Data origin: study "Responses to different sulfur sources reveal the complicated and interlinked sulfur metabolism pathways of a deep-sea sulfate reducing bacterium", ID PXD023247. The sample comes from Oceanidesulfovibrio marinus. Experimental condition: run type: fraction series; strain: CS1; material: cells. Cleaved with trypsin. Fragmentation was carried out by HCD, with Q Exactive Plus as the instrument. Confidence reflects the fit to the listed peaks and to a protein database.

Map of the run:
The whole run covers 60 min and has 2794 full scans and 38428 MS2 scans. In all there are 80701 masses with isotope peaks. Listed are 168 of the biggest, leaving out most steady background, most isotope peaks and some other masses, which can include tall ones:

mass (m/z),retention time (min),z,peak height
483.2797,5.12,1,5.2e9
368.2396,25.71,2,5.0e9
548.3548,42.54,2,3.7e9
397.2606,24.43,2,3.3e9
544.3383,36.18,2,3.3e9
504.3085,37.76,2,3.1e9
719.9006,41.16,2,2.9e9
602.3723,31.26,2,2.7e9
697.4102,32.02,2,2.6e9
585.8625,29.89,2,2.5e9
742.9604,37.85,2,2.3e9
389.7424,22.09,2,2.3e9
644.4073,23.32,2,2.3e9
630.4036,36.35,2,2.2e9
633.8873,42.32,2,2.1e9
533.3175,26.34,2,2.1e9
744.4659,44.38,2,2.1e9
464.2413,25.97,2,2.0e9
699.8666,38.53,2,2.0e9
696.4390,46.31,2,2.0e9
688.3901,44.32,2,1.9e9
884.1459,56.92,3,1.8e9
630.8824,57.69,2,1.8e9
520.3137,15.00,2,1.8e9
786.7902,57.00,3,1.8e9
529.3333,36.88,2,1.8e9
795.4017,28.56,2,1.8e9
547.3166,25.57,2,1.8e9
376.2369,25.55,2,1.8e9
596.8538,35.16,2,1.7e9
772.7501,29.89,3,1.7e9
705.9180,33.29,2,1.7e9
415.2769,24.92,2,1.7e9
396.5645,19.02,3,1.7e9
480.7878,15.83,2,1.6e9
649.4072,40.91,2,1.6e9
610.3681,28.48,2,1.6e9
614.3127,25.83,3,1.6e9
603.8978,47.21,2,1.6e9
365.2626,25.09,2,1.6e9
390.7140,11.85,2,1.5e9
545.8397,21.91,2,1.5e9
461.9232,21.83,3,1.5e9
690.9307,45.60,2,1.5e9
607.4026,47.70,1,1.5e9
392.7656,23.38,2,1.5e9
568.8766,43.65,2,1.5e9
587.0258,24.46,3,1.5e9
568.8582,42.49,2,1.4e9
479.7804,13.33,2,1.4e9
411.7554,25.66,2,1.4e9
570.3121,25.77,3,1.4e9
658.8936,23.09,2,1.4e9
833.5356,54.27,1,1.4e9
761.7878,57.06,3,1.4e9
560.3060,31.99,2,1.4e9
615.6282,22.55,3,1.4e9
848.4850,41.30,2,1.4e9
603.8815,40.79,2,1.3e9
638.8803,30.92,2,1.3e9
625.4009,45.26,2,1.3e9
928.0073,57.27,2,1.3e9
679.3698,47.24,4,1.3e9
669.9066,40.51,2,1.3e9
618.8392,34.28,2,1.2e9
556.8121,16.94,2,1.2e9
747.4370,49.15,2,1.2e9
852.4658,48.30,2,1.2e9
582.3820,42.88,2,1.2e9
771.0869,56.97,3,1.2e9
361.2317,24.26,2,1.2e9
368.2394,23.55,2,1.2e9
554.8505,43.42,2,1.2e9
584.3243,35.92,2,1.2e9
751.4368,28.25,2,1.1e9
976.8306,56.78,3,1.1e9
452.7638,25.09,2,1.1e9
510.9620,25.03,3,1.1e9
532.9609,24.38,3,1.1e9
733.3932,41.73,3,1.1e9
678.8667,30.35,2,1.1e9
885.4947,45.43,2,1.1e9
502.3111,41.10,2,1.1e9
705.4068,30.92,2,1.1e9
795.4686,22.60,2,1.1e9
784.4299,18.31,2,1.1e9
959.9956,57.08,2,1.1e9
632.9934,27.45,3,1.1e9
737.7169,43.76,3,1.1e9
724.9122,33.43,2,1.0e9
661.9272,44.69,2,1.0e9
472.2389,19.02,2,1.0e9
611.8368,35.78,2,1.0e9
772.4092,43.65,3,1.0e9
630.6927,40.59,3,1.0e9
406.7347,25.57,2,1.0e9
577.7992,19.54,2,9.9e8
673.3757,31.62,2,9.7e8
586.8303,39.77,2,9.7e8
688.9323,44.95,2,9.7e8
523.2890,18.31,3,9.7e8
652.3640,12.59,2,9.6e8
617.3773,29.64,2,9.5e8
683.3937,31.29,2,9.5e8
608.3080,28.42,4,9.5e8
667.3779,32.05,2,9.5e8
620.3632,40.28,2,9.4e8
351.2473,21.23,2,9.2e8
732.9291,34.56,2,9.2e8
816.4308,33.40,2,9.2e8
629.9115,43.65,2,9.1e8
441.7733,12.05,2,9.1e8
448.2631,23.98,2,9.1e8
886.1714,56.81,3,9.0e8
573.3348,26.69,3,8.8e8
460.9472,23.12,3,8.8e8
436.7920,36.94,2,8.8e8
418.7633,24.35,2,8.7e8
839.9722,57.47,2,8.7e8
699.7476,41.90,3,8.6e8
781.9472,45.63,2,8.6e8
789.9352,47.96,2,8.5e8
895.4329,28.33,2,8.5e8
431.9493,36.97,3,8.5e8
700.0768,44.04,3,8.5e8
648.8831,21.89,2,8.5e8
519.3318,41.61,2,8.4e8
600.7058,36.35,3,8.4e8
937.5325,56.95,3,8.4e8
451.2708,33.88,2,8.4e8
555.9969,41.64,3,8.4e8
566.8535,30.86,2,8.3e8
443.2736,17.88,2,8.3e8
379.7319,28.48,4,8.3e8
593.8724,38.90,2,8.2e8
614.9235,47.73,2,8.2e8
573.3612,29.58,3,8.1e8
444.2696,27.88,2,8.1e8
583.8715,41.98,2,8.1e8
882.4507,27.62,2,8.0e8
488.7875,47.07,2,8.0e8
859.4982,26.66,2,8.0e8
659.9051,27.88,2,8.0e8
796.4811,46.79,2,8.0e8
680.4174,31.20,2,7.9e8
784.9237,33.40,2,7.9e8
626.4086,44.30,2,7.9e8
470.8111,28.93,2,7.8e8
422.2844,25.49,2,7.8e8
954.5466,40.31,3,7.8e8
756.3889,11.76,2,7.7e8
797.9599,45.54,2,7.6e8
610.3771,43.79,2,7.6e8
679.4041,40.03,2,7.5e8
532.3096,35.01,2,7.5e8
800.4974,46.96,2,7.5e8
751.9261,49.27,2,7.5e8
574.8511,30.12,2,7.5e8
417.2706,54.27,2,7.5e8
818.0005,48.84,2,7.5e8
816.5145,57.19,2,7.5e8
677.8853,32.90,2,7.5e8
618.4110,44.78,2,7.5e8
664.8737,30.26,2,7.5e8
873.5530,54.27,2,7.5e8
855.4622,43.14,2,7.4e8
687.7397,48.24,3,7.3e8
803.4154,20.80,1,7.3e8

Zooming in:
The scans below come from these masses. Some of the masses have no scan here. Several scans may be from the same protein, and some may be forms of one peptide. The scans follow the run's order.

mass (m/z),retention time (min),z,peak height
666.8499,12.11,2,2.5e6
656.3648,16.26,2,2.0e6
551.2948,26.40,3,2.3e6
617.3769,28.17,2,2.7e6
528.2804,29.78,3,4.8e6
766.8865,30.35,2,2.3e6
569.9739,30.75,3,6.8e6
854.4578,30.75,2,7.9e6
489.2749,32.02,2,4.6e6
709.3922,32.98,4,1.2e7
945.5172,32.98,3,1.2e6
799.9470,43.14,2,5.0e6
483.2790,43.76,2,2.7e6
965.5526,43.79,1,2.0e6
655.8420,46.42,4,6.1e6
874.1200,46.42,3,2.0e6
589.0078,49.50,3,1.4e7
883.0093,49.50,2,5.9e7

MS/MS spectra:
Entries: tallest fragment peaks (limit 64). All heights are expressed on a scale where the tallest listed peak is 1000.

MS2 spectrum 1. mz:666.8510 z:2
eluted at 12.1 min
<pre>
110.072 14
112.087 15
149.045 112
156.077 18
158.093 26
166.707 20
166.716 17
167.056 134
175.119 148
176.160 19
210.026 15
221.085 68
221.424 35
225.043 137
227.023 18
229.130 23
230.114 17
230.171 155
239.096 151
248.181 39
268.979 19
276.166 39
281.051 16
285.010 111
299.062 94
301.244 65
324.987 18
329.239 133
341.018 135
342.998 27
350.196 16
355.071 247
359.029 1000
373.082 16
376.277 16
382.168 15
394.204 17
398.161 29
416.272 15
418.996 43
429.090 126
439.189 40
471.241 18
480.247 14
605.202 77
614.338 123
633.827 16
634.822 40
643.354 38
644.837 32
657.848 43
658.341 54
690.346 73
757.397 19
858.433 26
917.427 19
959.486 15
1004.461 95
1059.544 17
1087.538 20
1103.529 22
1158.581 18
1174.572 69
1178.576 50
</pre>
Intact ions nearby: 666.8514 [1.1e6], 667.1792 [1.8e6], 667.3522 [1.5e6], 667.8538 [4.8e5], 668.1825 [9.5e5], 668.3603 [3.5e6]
Candidates, best first: {"(tmt)-VSC(cam)NPATQAR": "almost certain"}
Ion assignments:
imm(R-NH3)	112.087
y_1-NH3+	158.093
y_1+	175.119
y_2-NH3+	229.130
cleaved tag	230.171
a_1+	301.244
b_1+	329.239
b_2+	416.272
y_6+	643.354
precursor-H2O++	657.848
precursor-NH3++	658.341
b_4+	690.346
y_7+	757.397
b_6+	858.433
y_8+	917.427
b_7+	959.486
y_9+	1004.461
a_8+	1059.544
b_8+	1087.538
b_9+	1158.581

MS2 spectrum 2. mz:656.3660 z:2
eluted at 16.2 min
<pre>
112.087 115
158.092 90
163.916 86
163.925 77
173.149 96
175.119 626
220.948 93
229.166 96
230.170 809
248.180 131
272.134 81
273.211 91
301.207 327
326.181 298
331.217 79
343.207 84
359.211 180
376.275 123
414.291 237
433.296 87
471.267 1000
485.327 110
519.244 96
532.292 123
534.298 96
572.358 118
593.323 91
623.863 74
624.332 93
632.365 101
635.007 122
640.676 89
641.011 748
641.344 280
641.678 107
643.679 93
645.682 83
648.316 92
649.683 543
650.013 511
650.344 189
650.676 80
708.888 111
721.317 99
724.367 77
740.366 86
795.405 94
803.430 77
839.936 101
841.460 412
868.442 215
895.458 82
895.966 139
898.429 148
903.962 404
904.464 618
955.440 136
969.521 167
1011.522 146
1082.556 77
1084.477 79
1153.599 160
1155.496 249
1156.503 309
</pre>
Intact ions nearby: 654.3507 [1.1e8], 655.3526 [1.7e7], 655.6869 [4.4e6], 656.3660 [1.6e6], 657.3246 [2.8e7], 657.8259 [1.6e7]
Candidates, best first: {"(tmt)-AIASGPDGAPAR": "almost certain"}
Ion assignments:
imm(R-NH3)	112.087
y_1-NH3+	158.092
y_1+	175.119
cleaved tag	230.170
a_1+	273.211
b_1+	301.207
y_3-NH3+	326.181
y_3+	343.207
b_2+	414.291
y_5+	471.267
b_3+	485.327
b_4+	572.358
y_8+	740.366
b_7+	841.460
y_10+	898.429
b_9+	969.521
y_11+	1011.522

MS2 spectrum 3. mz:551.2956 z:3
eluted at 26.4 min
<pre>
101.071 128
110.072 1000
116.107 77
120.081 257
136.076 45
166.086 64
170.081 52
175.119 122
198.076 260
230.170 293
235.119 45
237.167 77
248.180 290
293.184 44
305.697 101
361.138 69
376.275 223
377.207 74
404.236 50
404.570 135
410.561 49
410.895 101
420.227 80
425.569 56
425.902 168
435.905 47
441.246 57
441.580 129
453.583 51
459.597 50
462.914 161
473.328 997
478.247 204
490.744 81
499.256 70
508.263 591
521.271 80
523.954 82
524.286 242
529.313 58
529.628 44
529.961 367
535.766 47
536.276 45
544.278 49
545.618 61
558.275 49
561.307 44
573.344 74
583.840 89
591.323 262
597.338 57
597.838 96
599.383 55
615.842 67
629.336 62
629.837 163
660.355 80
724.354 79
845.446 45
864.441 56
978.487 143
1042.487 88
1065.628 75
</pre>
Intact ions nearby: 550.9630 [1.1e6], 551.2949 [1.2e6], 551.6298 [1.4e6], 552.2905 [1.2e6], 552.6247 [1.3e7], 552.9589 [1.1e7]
Candidates, best first: {"(tmt)-M(ox)EFAFGNHPK(tmt)": "almost certain"}
Ion assignments:
imm(H)	110.072
imm(F)	120.081
cleaved tag	230.170
y_2++	237.167
y_3++	305.697
y_1+	376.275
b_1+	377.207
y_2+	473.328
precursor-CH4SO+++	529.961
precursor-NH3+++	545.618
y_9-H2O++	629.336
b_4-CH4SO+	660.355
b_4+	724.354
b_6-CH4SO+	864.441
b_7-CH4SO+	978.487
b_7+	1042.487

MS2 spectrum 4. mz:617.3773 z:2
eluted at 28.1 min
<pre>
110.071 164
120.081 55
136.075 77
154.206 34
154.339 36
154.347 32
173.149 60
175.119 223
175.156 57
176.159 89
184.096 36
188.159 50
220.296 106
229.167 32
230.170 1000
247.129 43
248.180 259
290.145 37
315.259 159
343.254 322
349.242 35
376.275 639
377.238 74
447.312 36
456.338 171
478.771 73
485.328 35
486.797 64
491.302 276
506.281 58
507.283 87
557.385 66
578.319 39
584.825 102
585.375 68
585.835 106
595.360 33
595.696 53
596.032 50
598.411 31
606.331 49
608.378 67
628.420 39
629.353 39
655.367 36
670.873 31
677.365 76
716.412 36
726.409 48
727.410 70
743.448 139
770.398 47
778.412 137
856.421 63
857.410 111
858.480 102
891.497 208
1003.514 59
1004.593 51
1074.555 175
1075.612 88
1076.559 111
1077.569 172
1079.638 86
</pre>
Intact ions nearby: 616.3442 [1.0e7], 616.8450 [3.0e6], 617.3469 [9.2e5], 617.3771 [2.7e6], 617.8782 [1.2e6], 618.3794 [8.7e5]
Candidates, best first: {"(tmt)-IITADDK(tmt)": "almost certain"}
Ion assignments:
cleaved tag	230.170
a_1+	315.259
b_1+	343.254
y_1+	376.275
b_2+	456.338
y_2+	491.302
b_3+	557.385
y_3+	606.331
b_4+	628.420
y_4+	677.365
b_5+	743.448
y_5+	778.412
b_6+	858.480
y_6+	891.497

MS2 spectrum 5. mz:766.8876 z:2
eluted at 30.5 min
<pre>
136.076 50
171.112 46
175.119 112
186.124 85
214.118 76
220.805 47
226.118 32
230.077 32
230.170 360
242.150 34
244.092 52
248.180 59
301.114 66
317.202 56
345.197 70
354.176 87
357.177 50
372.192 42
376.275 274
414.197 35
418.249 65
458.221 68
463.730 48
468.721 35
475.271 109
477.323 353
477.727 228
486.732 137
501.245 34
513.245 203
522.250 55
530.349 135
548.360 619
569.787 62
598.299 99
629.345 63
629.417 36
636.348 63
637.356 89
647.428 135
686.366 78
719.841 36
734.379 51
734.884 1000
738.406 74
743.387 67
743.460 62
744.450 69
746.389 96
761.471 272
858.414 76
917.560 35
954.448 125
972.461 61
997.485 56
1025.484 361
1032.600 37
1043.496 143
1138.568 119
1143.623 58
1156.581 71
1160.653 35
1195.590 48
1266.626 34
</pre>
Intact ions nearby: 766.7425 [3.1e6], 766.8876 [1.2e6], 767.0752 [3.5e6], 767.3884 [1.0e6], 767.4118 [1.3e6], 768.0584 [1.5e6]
Candidates, best first: {"(tmt)-DLGLM(ox)QEYYR": "highly likely"}
Ion assignments:
imm(Y)	136.076
y_1+	175.119
cleaved tag	230.170
a_1+	317.202
b_1+	345.197
y_3+	501.245
precursor-CH4SO++	734.884
b_8+	1195.590

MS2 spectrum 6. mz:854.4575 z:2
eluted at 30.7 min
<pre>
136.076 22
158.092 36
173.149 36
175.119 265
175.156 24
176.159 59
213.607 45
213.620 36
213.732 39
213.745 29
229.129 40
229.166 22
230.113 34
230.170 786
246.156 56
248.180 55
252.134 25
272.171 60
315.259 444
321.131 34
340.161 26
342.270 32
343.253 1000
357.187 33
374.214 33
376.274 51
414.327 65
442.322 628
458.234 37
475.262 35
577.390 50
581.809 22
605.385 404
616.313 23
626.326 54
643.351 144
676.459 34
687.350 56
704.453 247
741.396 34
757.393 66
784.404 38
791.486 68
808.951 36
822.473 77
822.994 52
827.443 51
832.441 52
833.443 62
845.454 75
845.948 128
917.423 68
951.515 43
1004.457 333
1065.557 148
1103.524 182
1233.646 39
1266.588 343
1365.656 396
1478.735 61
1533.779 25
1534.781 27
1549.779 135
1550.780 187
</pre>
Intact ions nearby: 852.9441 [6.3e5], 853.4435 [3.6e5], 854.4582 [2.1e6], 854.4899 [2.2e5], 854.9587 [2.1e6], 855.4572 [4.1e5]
Against scan 1, this peptide measures about 375.21 Da heavier. Shared peaks include that scan's y_1+, y_6+, y_7+, y_8+ and y_9+. Shifted by that mass: that scan's b_1+ to 704.453 (b_4+ here), b_2+ to 791.486 (b_5+ here), b_4+ to 1065.557 (b_7+ here), b_6+ to 1233.646 (b_9+ here), b_9+ to 1533.779 (b_12+ here).
Candidates, best first: {"(tmt)-IVYVSC(cam)NPATQAR": "almost certain"}
Ion assignments:
imm(Y)	136.076
y_1-NH3+	158.092
y_1+	175.119
y_2-NH3+	229.129
internal TQ	230.113
cleaved tag	230.170
y_2+	246.156
a_1+	315.259
b_1+	343.253
y_3-NH3+	357.187
y_3+	374.214
a_2+	414.327
b_2+	442.322
y_4-NH3+	458.234
y_4+	475.262
a_3+	577.390
b_3+	605.385
y_6-NH3+	626.326
y_6+	643.351
a_4+	676.459
b_4+	704.453
y_7+	757.393
b_5+	791.486
precursor-H2O++	845.454
precursor-NH3++	845.948
y_8+	917.423
b_6+	951.515
y_9+	1004.457
b_7+	1065.557
y_10+	1103.524
b_9+	1233.646
y_11+	1266.588
y_12+	1365.656
b_12+	1533.779
b_12+ isotope	1534.781

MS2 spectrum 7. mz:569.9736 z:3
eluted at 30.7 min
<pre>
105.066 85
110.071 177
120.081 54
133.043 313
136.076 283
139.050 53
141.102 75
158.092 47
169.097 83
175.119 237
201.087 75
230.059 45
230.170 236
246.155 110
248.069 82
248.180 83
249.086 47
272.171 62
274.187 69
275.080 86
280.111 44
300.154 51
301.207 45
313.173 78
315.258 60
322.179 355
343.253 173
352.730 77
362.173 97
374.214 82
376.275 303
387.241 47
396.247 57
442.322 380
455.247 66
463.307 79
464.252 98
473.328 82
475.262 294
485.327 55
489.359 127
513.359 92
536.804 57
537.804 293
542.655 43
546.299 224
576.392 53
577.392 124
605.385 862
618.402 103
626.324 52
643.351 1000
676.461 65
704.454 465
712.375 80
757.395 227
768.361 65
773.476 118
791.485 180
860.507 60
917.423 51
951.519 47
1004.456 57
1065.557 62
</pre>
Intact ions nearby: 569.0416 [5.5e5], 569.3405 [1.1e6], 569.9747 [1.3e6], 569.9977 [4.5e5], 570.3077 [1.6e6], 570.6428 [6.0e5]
Same neutral mass as scan 6, at another charge and at about the same time. The peaks in common include that scan's y_1+, y_2+, y_3+, y_4+, y_6+, y_7+, y_8+ and y_9+.
Candidates, best first: {"(tmt)-IVYVSC(cam)NPATQAR": "almost certain"}
Ion assignments:
imm(C(cam))	133.043
imm(Y)	136.076
internal PA-CO	141.102
y_1-NH3+	158.092
internal PA	169.097
y_1+	175.119
internal SC(cam)-H2O	230.059
cleaved tag	230.170
y_2+	246.155
internal SC(cam)	248.069
internal C(cam)N	275.080
y_6-H2O++	313.173
a_1+	315.258
y_6++	322.179
b_1+	343.253
y_3+	374.214
b_2+	442.322
y_4+	475.262
y_5+	546.299
a_3+	577.392
b_3+	605.385
y_6-NH3+	626.324
y_6+	643.351
a_4+	676.461
b_4+	704.454
y_7+	757.395
b_5-H2O+	773.476
b_5+	791.485
y_8+	917.423
b_6+	951.519
y_9+	1004.456
b_7+	1065.557

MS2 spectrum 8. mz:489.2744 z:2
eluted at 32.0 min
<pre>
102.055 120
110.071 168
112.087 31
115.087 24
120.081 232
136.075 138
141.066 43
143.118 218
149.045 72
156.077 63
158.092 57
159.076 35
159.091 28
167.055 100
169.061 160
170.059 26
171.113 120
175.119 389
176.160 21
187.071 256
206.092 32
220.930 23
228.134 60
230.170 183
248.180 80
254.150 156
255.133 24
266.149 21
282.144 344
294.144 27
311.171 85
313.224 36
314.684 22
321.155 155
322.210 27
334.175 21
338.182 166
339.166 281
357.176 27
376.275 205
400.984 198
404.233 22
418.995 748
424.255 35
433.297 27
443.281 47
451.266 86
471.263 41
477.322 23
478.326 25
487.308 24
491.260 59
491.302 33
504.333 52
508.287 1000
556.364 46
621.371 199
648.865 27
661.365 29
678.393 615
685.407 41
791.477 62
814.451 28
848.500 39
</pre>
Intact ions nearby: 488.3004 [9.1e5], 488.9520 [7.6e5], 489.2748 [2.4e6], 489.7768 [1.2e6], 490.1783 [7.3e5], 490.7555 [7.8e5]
Candidates, best first: {"EGLGLGLYR": "almost certain"}
Ion assignments:
a_1+	102.055
imm(R-NH3)	112.087
imm(Y)	136.075
internal GL-CO	143.118
y_1-NH3+	158.092
a_2+	159.076
b_2-H2O+	169.061
internal GL	171.113
y_1+	175.119
b_2+	187.071
internal GLG	228.134
b_3-H2O+	282.144
y_2-NH3+	321.155
internal GLY	334.175
y_2+	338.182
b_4-H2O+	339.166
b_4+	357.176
y_3+	451.266
y_4-NH3+	491.260
y_4+	508.287
y_5+	621.371
y_6-NH3+	661.365
y_6+	678.393
y_7+	791.477
y_8+	848.500

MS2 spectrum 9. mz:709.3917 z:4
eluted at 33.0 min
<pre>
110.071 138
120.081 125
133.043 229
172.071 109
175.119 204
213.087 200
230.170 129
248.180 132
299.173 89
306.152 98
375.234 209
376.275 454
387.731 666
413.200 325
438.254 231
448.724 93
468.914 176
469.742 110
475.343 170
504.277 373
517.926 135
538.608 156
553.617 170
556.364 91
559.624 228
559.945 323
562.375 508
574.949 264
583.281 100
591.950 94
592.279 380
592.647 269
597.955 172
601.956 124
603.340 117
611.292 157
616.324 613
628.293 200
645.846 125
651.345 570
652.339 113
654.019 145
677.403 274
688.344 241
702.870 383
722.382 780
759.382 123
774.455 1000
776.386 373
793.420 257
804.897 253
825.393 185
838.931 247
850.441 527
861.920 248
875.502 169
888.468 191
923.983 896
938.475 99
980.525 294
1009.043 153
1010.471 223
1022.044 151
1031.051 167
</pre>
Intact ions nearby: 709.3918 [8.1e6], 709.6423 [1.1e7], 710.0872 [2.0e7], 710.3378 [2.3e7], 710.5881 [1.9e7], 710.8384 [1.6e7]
Candidates, best first: {"(tmt)-SGAQDAHEAIRPVDVAITPDSVK(tmt)": "almost certain"}
Ion assignments:
imm(H)	110.071
internal PD	213.087
cleaved tag	230.170
y_1+	376.275
y_5++	387.731
y_6++	438.254
b_7++	448.724
y_2+	475.343
b_14+++	559.624
y_3+	562.375
b_15+++	592.647
b_16+++	616.324
b_17+++	654.019
y_4+	677.403
b_5+	688.344
b_6+	759.382
y_5+	774.455
b_14++	838.931
y_6+	875.502
b_15++	888.468
b_16++	923.983
b_17++	980.525
b_18-H2O++	1022.044
b_18++	1031.051

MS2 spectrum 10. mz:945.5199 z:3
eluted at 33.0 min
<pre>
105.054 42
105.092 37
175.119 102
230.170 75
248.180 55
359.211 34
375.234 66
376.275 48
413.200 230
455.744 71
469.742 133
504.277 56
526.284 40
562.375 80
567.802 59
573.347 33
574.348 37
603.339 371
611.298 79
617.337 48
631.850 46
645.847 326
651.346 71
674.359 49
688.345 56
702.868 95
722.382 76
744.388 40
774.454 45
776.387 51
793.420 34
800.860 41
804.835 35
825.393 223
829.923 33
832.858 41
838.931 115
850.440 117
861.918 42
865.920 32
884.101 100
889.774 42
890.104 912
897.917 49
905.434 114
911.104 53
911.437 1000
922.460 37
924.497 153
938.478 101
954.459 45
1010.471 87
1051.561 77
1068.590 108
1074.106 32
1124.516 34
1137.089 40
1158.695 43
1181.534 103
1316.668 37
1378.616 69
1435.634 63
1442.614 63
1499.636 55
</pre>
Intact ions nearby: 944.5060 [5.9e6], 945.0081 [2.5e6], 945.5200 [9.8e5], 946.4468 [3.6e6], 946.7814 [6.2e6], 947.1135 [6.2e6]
The same neutral mass as scan 9, at another charge and at about the same time. Shared peaks include scan 9's b_5+, b_14++, y_1+, y_3+ and y_5+.
Candidates, best first: {"(tmt)-SGAQDAHEAIRPVDVAITPDSVK(tmt)": "about even"}
Ion assignments:
cleaved tag	230.170
y_1+	376.275
y_3+	562.375
b_5+	688.345
y_5+	774.454
b_14-H2O++	829.923
b_14++	838.931
y_18++	1074.106
b_20++	1137.089
y_9+	1158.695

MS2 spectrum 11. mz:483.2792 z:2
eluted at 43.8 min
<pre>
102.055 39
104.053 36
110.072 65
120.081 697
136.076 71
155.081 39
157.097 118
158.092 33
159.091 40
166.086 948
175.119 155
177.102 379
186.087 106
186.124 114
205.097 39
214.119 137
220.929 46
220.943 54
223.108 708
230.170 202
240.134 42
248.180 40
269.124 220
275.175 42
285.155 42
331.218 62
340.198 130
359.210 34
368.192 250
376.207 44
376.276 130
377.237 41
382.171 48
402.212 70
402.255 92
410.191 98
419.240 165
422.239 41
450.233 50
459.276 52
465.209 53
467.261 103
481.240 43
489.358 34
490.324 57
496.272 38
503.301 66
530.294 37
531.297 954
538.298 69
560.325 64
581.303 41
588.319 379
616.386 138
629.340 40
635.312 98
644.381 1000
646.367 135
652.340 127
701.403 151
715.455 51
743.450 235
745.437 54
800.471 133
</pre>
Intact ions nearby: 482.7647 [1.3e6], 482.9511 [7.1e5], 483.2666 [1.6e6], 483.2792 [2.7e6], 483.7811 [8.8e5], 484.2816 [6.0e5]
Candidates, best first: {"(tmt)-TAEIVGF": "almost certain"}
Ion assignments:
imm(E)	102.055
imm(F)	120.081
internal VG	157.097
y_1+	166.086
y_2-H2O+	205.097
y_2+	223.108
cleaved tag	230.170
b_1+	331.218
b_2+	402.255
a_3+	503.301
b_3+	531.297
a_4+	616.386
b_4+	644.381
a_5+	715.455
b_5+	743.450
b_6+	800.471

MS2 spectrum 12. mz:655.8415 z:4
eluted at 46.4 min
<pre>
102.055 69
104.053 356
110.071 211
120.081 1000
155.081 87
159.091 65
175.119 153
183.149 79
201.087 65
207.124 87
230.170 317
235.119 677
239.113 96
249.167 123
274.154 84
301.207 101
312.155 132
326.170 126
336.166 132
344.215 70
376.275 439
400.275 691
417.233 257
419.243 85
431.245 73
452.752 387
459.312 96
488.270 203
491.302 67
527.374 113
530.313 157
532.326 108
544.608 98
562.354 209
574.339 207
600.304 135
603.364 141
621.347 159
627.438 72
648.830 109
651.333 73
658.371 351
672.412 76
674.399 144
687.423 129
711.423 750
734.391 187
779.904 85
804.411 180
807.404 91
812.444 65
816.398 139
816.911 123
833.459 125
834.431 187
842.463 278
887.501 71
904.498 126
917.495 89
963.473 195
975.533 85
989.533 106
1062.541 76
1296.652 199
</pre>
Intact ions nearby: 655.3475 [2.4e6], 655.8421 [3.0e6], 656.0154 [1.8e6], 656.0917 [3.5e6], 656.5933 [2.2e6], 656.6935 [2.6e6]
Candidates, best first: {"(tmt)-AVPVDMFPHTPHVEC(cam)AALLMR": "almost certain"}
Ion assignments:
imm(E)	102.055
imm(M)	104.053
imm(H)	110.071
imm(F)	120.081
y_1+	175.119
internal PH-CO	207.124
cleaved tag	230.170
internal PH	235.119
internal HT	239.113
b_1+	301.207
internal PVD	312.155
internal PHT	336.166
b_2+	400.275
y_3+	419.243
y_4+	532.326
y_14+++	544.608
y_10++	600.304
y_5+	603.364
y_11++	648.830
precursor-H2O++++	651.333
y_6+	674.399
b_5+	711.423
b_12++	779.904
y_14-H2O++	807.404
y_7+	834.431
b_6+	842.463
y_8+	963.473
b_7+	989.533
y_9+	1062.541
y_11+	1296.652

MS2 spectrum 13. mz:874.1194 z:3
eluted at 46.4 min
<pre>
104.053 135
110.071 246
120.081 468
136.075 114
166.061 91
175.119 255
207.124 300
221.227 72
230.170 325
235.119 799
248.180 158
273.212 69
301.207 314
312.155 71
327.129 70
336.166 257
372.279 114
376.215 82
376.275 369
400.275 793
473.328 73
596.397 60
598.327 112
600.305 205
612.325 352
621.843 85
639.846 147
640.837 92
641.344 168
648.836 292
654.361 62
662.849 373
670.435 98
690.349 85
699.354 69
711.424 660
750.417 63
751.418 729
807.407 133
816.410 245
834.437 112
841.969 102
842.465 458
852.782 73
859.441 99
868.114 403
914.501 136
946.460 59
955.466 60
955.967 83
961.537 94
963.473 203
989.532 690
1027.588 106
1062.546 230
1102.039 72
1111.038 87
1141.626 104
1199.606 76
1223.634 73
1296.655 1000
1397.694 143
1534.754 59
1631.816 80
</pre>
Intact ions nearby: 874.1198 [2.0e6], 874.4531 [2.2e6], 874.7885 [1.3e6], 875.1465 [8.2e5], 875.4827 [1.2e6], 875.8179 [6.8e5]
Same neutral mass as scan 12, in a different charge state and at about the same time. Recurring here: scan 12's b_7+, y_1+, y_7+, y_8+, y_9+, y_10++, y_11+ and y_11++.
Candidates, best first: {"(tmt)-AVPVDMFPHTPHVEC(cam)AALLMR": "almost certain"}
Ion assignments:
imm(M)	104.053
imm(H)	110.071
imm(F)	120.081
y_1+	175.119
internal PH-CO	207.124
cleaved tag	230.170
internal PH	235.119
a_1+	273.212
b_1+	301.207
internal PVD	312.155
internal PHT	336.166
a_2+	372.279
b_2+	400.275
b_4+	596.397
y_10++	600.305
b_9++	612.325
y_11++	648.836
b_10++	662.849
y_12-H2O++	690.349
y_12++	699.354
b_5+	711.424
y_14-H2O++	807.407
y_14++	816.410
y_7+	834.437
b_6+	842.465
precursor-H2O+++	868.114
y_16++	955.466
y_16++ isotope	955.967
a_7+	961.537
y_8+	963.473
b_7+	989.532
y_9+	1062.546
y_19-H2O++	1102.039
y_19++	1111.038
y_10+	1199.606
b_9+	1223.634
y_11+	1296.655
y_12+	1397.694
y_13+	1534.754
y_14+	1631.816

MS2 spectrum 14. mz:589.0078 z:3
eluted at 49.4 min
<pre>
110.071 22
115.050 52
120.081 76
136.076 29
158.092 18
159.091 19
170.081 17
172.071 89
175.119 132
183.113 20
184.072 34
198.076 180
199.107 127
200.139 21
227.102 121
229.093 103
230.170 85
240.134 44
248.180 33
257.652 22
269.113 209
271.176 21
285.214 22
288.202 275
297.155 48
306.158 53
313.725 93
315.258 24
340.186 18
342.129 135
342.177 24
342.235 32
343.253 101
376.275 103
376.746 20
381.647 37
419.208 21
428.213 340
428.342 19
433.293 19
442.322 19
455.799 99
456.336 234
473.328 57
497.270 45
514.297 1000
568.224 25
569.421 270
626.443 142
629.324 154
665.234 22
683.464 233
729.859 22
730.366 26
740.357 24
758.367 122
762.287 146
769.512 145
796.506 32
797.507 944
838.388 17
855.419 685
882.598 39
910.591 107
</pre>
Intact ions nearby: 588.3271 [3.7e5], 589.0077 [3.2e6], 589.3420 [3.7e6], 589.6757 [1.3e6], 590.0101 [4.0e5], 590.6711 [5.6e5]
Candidates, best first: {"(tmt)-LLLGGNLPEDPELR": "almost certain"}
Ion assignments:
internal GG	115.050
y_1-NH3+	158.092
internal GN	172.071
y_1+	175.119
internal PE-CO	199.107
internal PE	227.102
internal GGN	229.093
cleaved tag	230.170
y_4++	257.652
y_2-NH3+	271.176
y_2+	288.202
y_5-H2O++	306.158
a_1+	315.258
internal LPE	340.186
internal PED	342.129
internal LGGN	342.177
b_1+	343.253
y_7-H2O++	419.208
y_7++	428.213
a_2+	428.342
b_2+	456.336
y_4-NH3+	497.270
y_4+	514.297
internal PEDPE	568.224
b_3+	569.421
b_4+	626.443
y_5+	629.324
b_5+	683.464
y_6-H2O+	740.357
y_6+	758.367
a_6+	769.512
b_6+	797.507
y_7-NH3+	838.388
y_7+	855.419
a_7+	882.598
b_7+	910.591

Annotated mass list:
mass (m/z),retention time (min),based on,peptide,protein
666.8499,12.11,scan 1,(tmt)-VSC(cam)NPATQAR,rlmD
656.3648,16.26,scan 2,(tmt)-AIASGPDGAPAR,rlmD
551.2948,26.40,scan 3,(tmt)-M(ox)EFAFGNHPK(tmt),rlmD
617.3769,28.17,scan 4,(tmt)-IITADDK(tmt),rlmD
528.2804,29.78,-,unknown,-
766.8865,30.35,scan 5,(tmt)-DLGLM(ox)QEYYR,rlmD
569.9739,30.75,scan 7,(tmt)-IVYVSC(cam)NPATQAR,rlmD
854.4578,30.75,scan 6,(tmt)-IVYVSC(cam)NPATQAR,rlmD
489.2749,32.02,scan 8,EGLGLGLYR,rlmD
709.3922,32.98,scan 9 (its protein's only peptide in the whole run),(tmt)-SGAQDAHEAIRPVDVAITPDSVK(tmt),topA (rests on one peptide)
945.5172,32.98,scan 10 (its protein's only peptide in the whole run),(tmt)-SGAQDAHEAIRPVDVAITPDSVK(tmt) (uncertain),"topA, if the peptide is right (rests on one peptide)"
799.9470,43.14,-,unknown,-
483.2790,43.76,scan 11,(tmt)-TAEIVGF,rlmD
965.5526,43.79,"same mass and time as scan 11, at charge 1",(tmt)-TAEIVGF,rlmD
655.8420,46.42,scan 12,(tmt)-AVPVDMFPHTPHVEC(cam)AALLMR,rlmD
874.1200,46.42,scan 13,(tmt)-AVPVDMFPHTPHVEC(cam)AALLMR,rlmD
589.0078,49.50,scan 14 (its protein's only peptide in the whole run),(tmt)-LLLGGNLPEDPELR,betB (rests on one peptide)
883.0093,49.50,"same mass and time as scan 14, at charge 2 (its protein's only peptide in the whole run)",(tmt)-LLLGGNLPEDPELR,betB (rests on one peptide)

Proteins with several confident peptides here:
- Scans 1, 2, 3, 4, 5, 6, 7, 8, 11, 12 and 13: 9 peptides of 23S rRNA (Uracil(1939)-C(5))-methyltransferase RlmD (rlmD, A0ABX6NH68). These scans cover residues 140-158, 177-183, 222-228, 333-344, 425-447 and 451-471 of its 472 residues.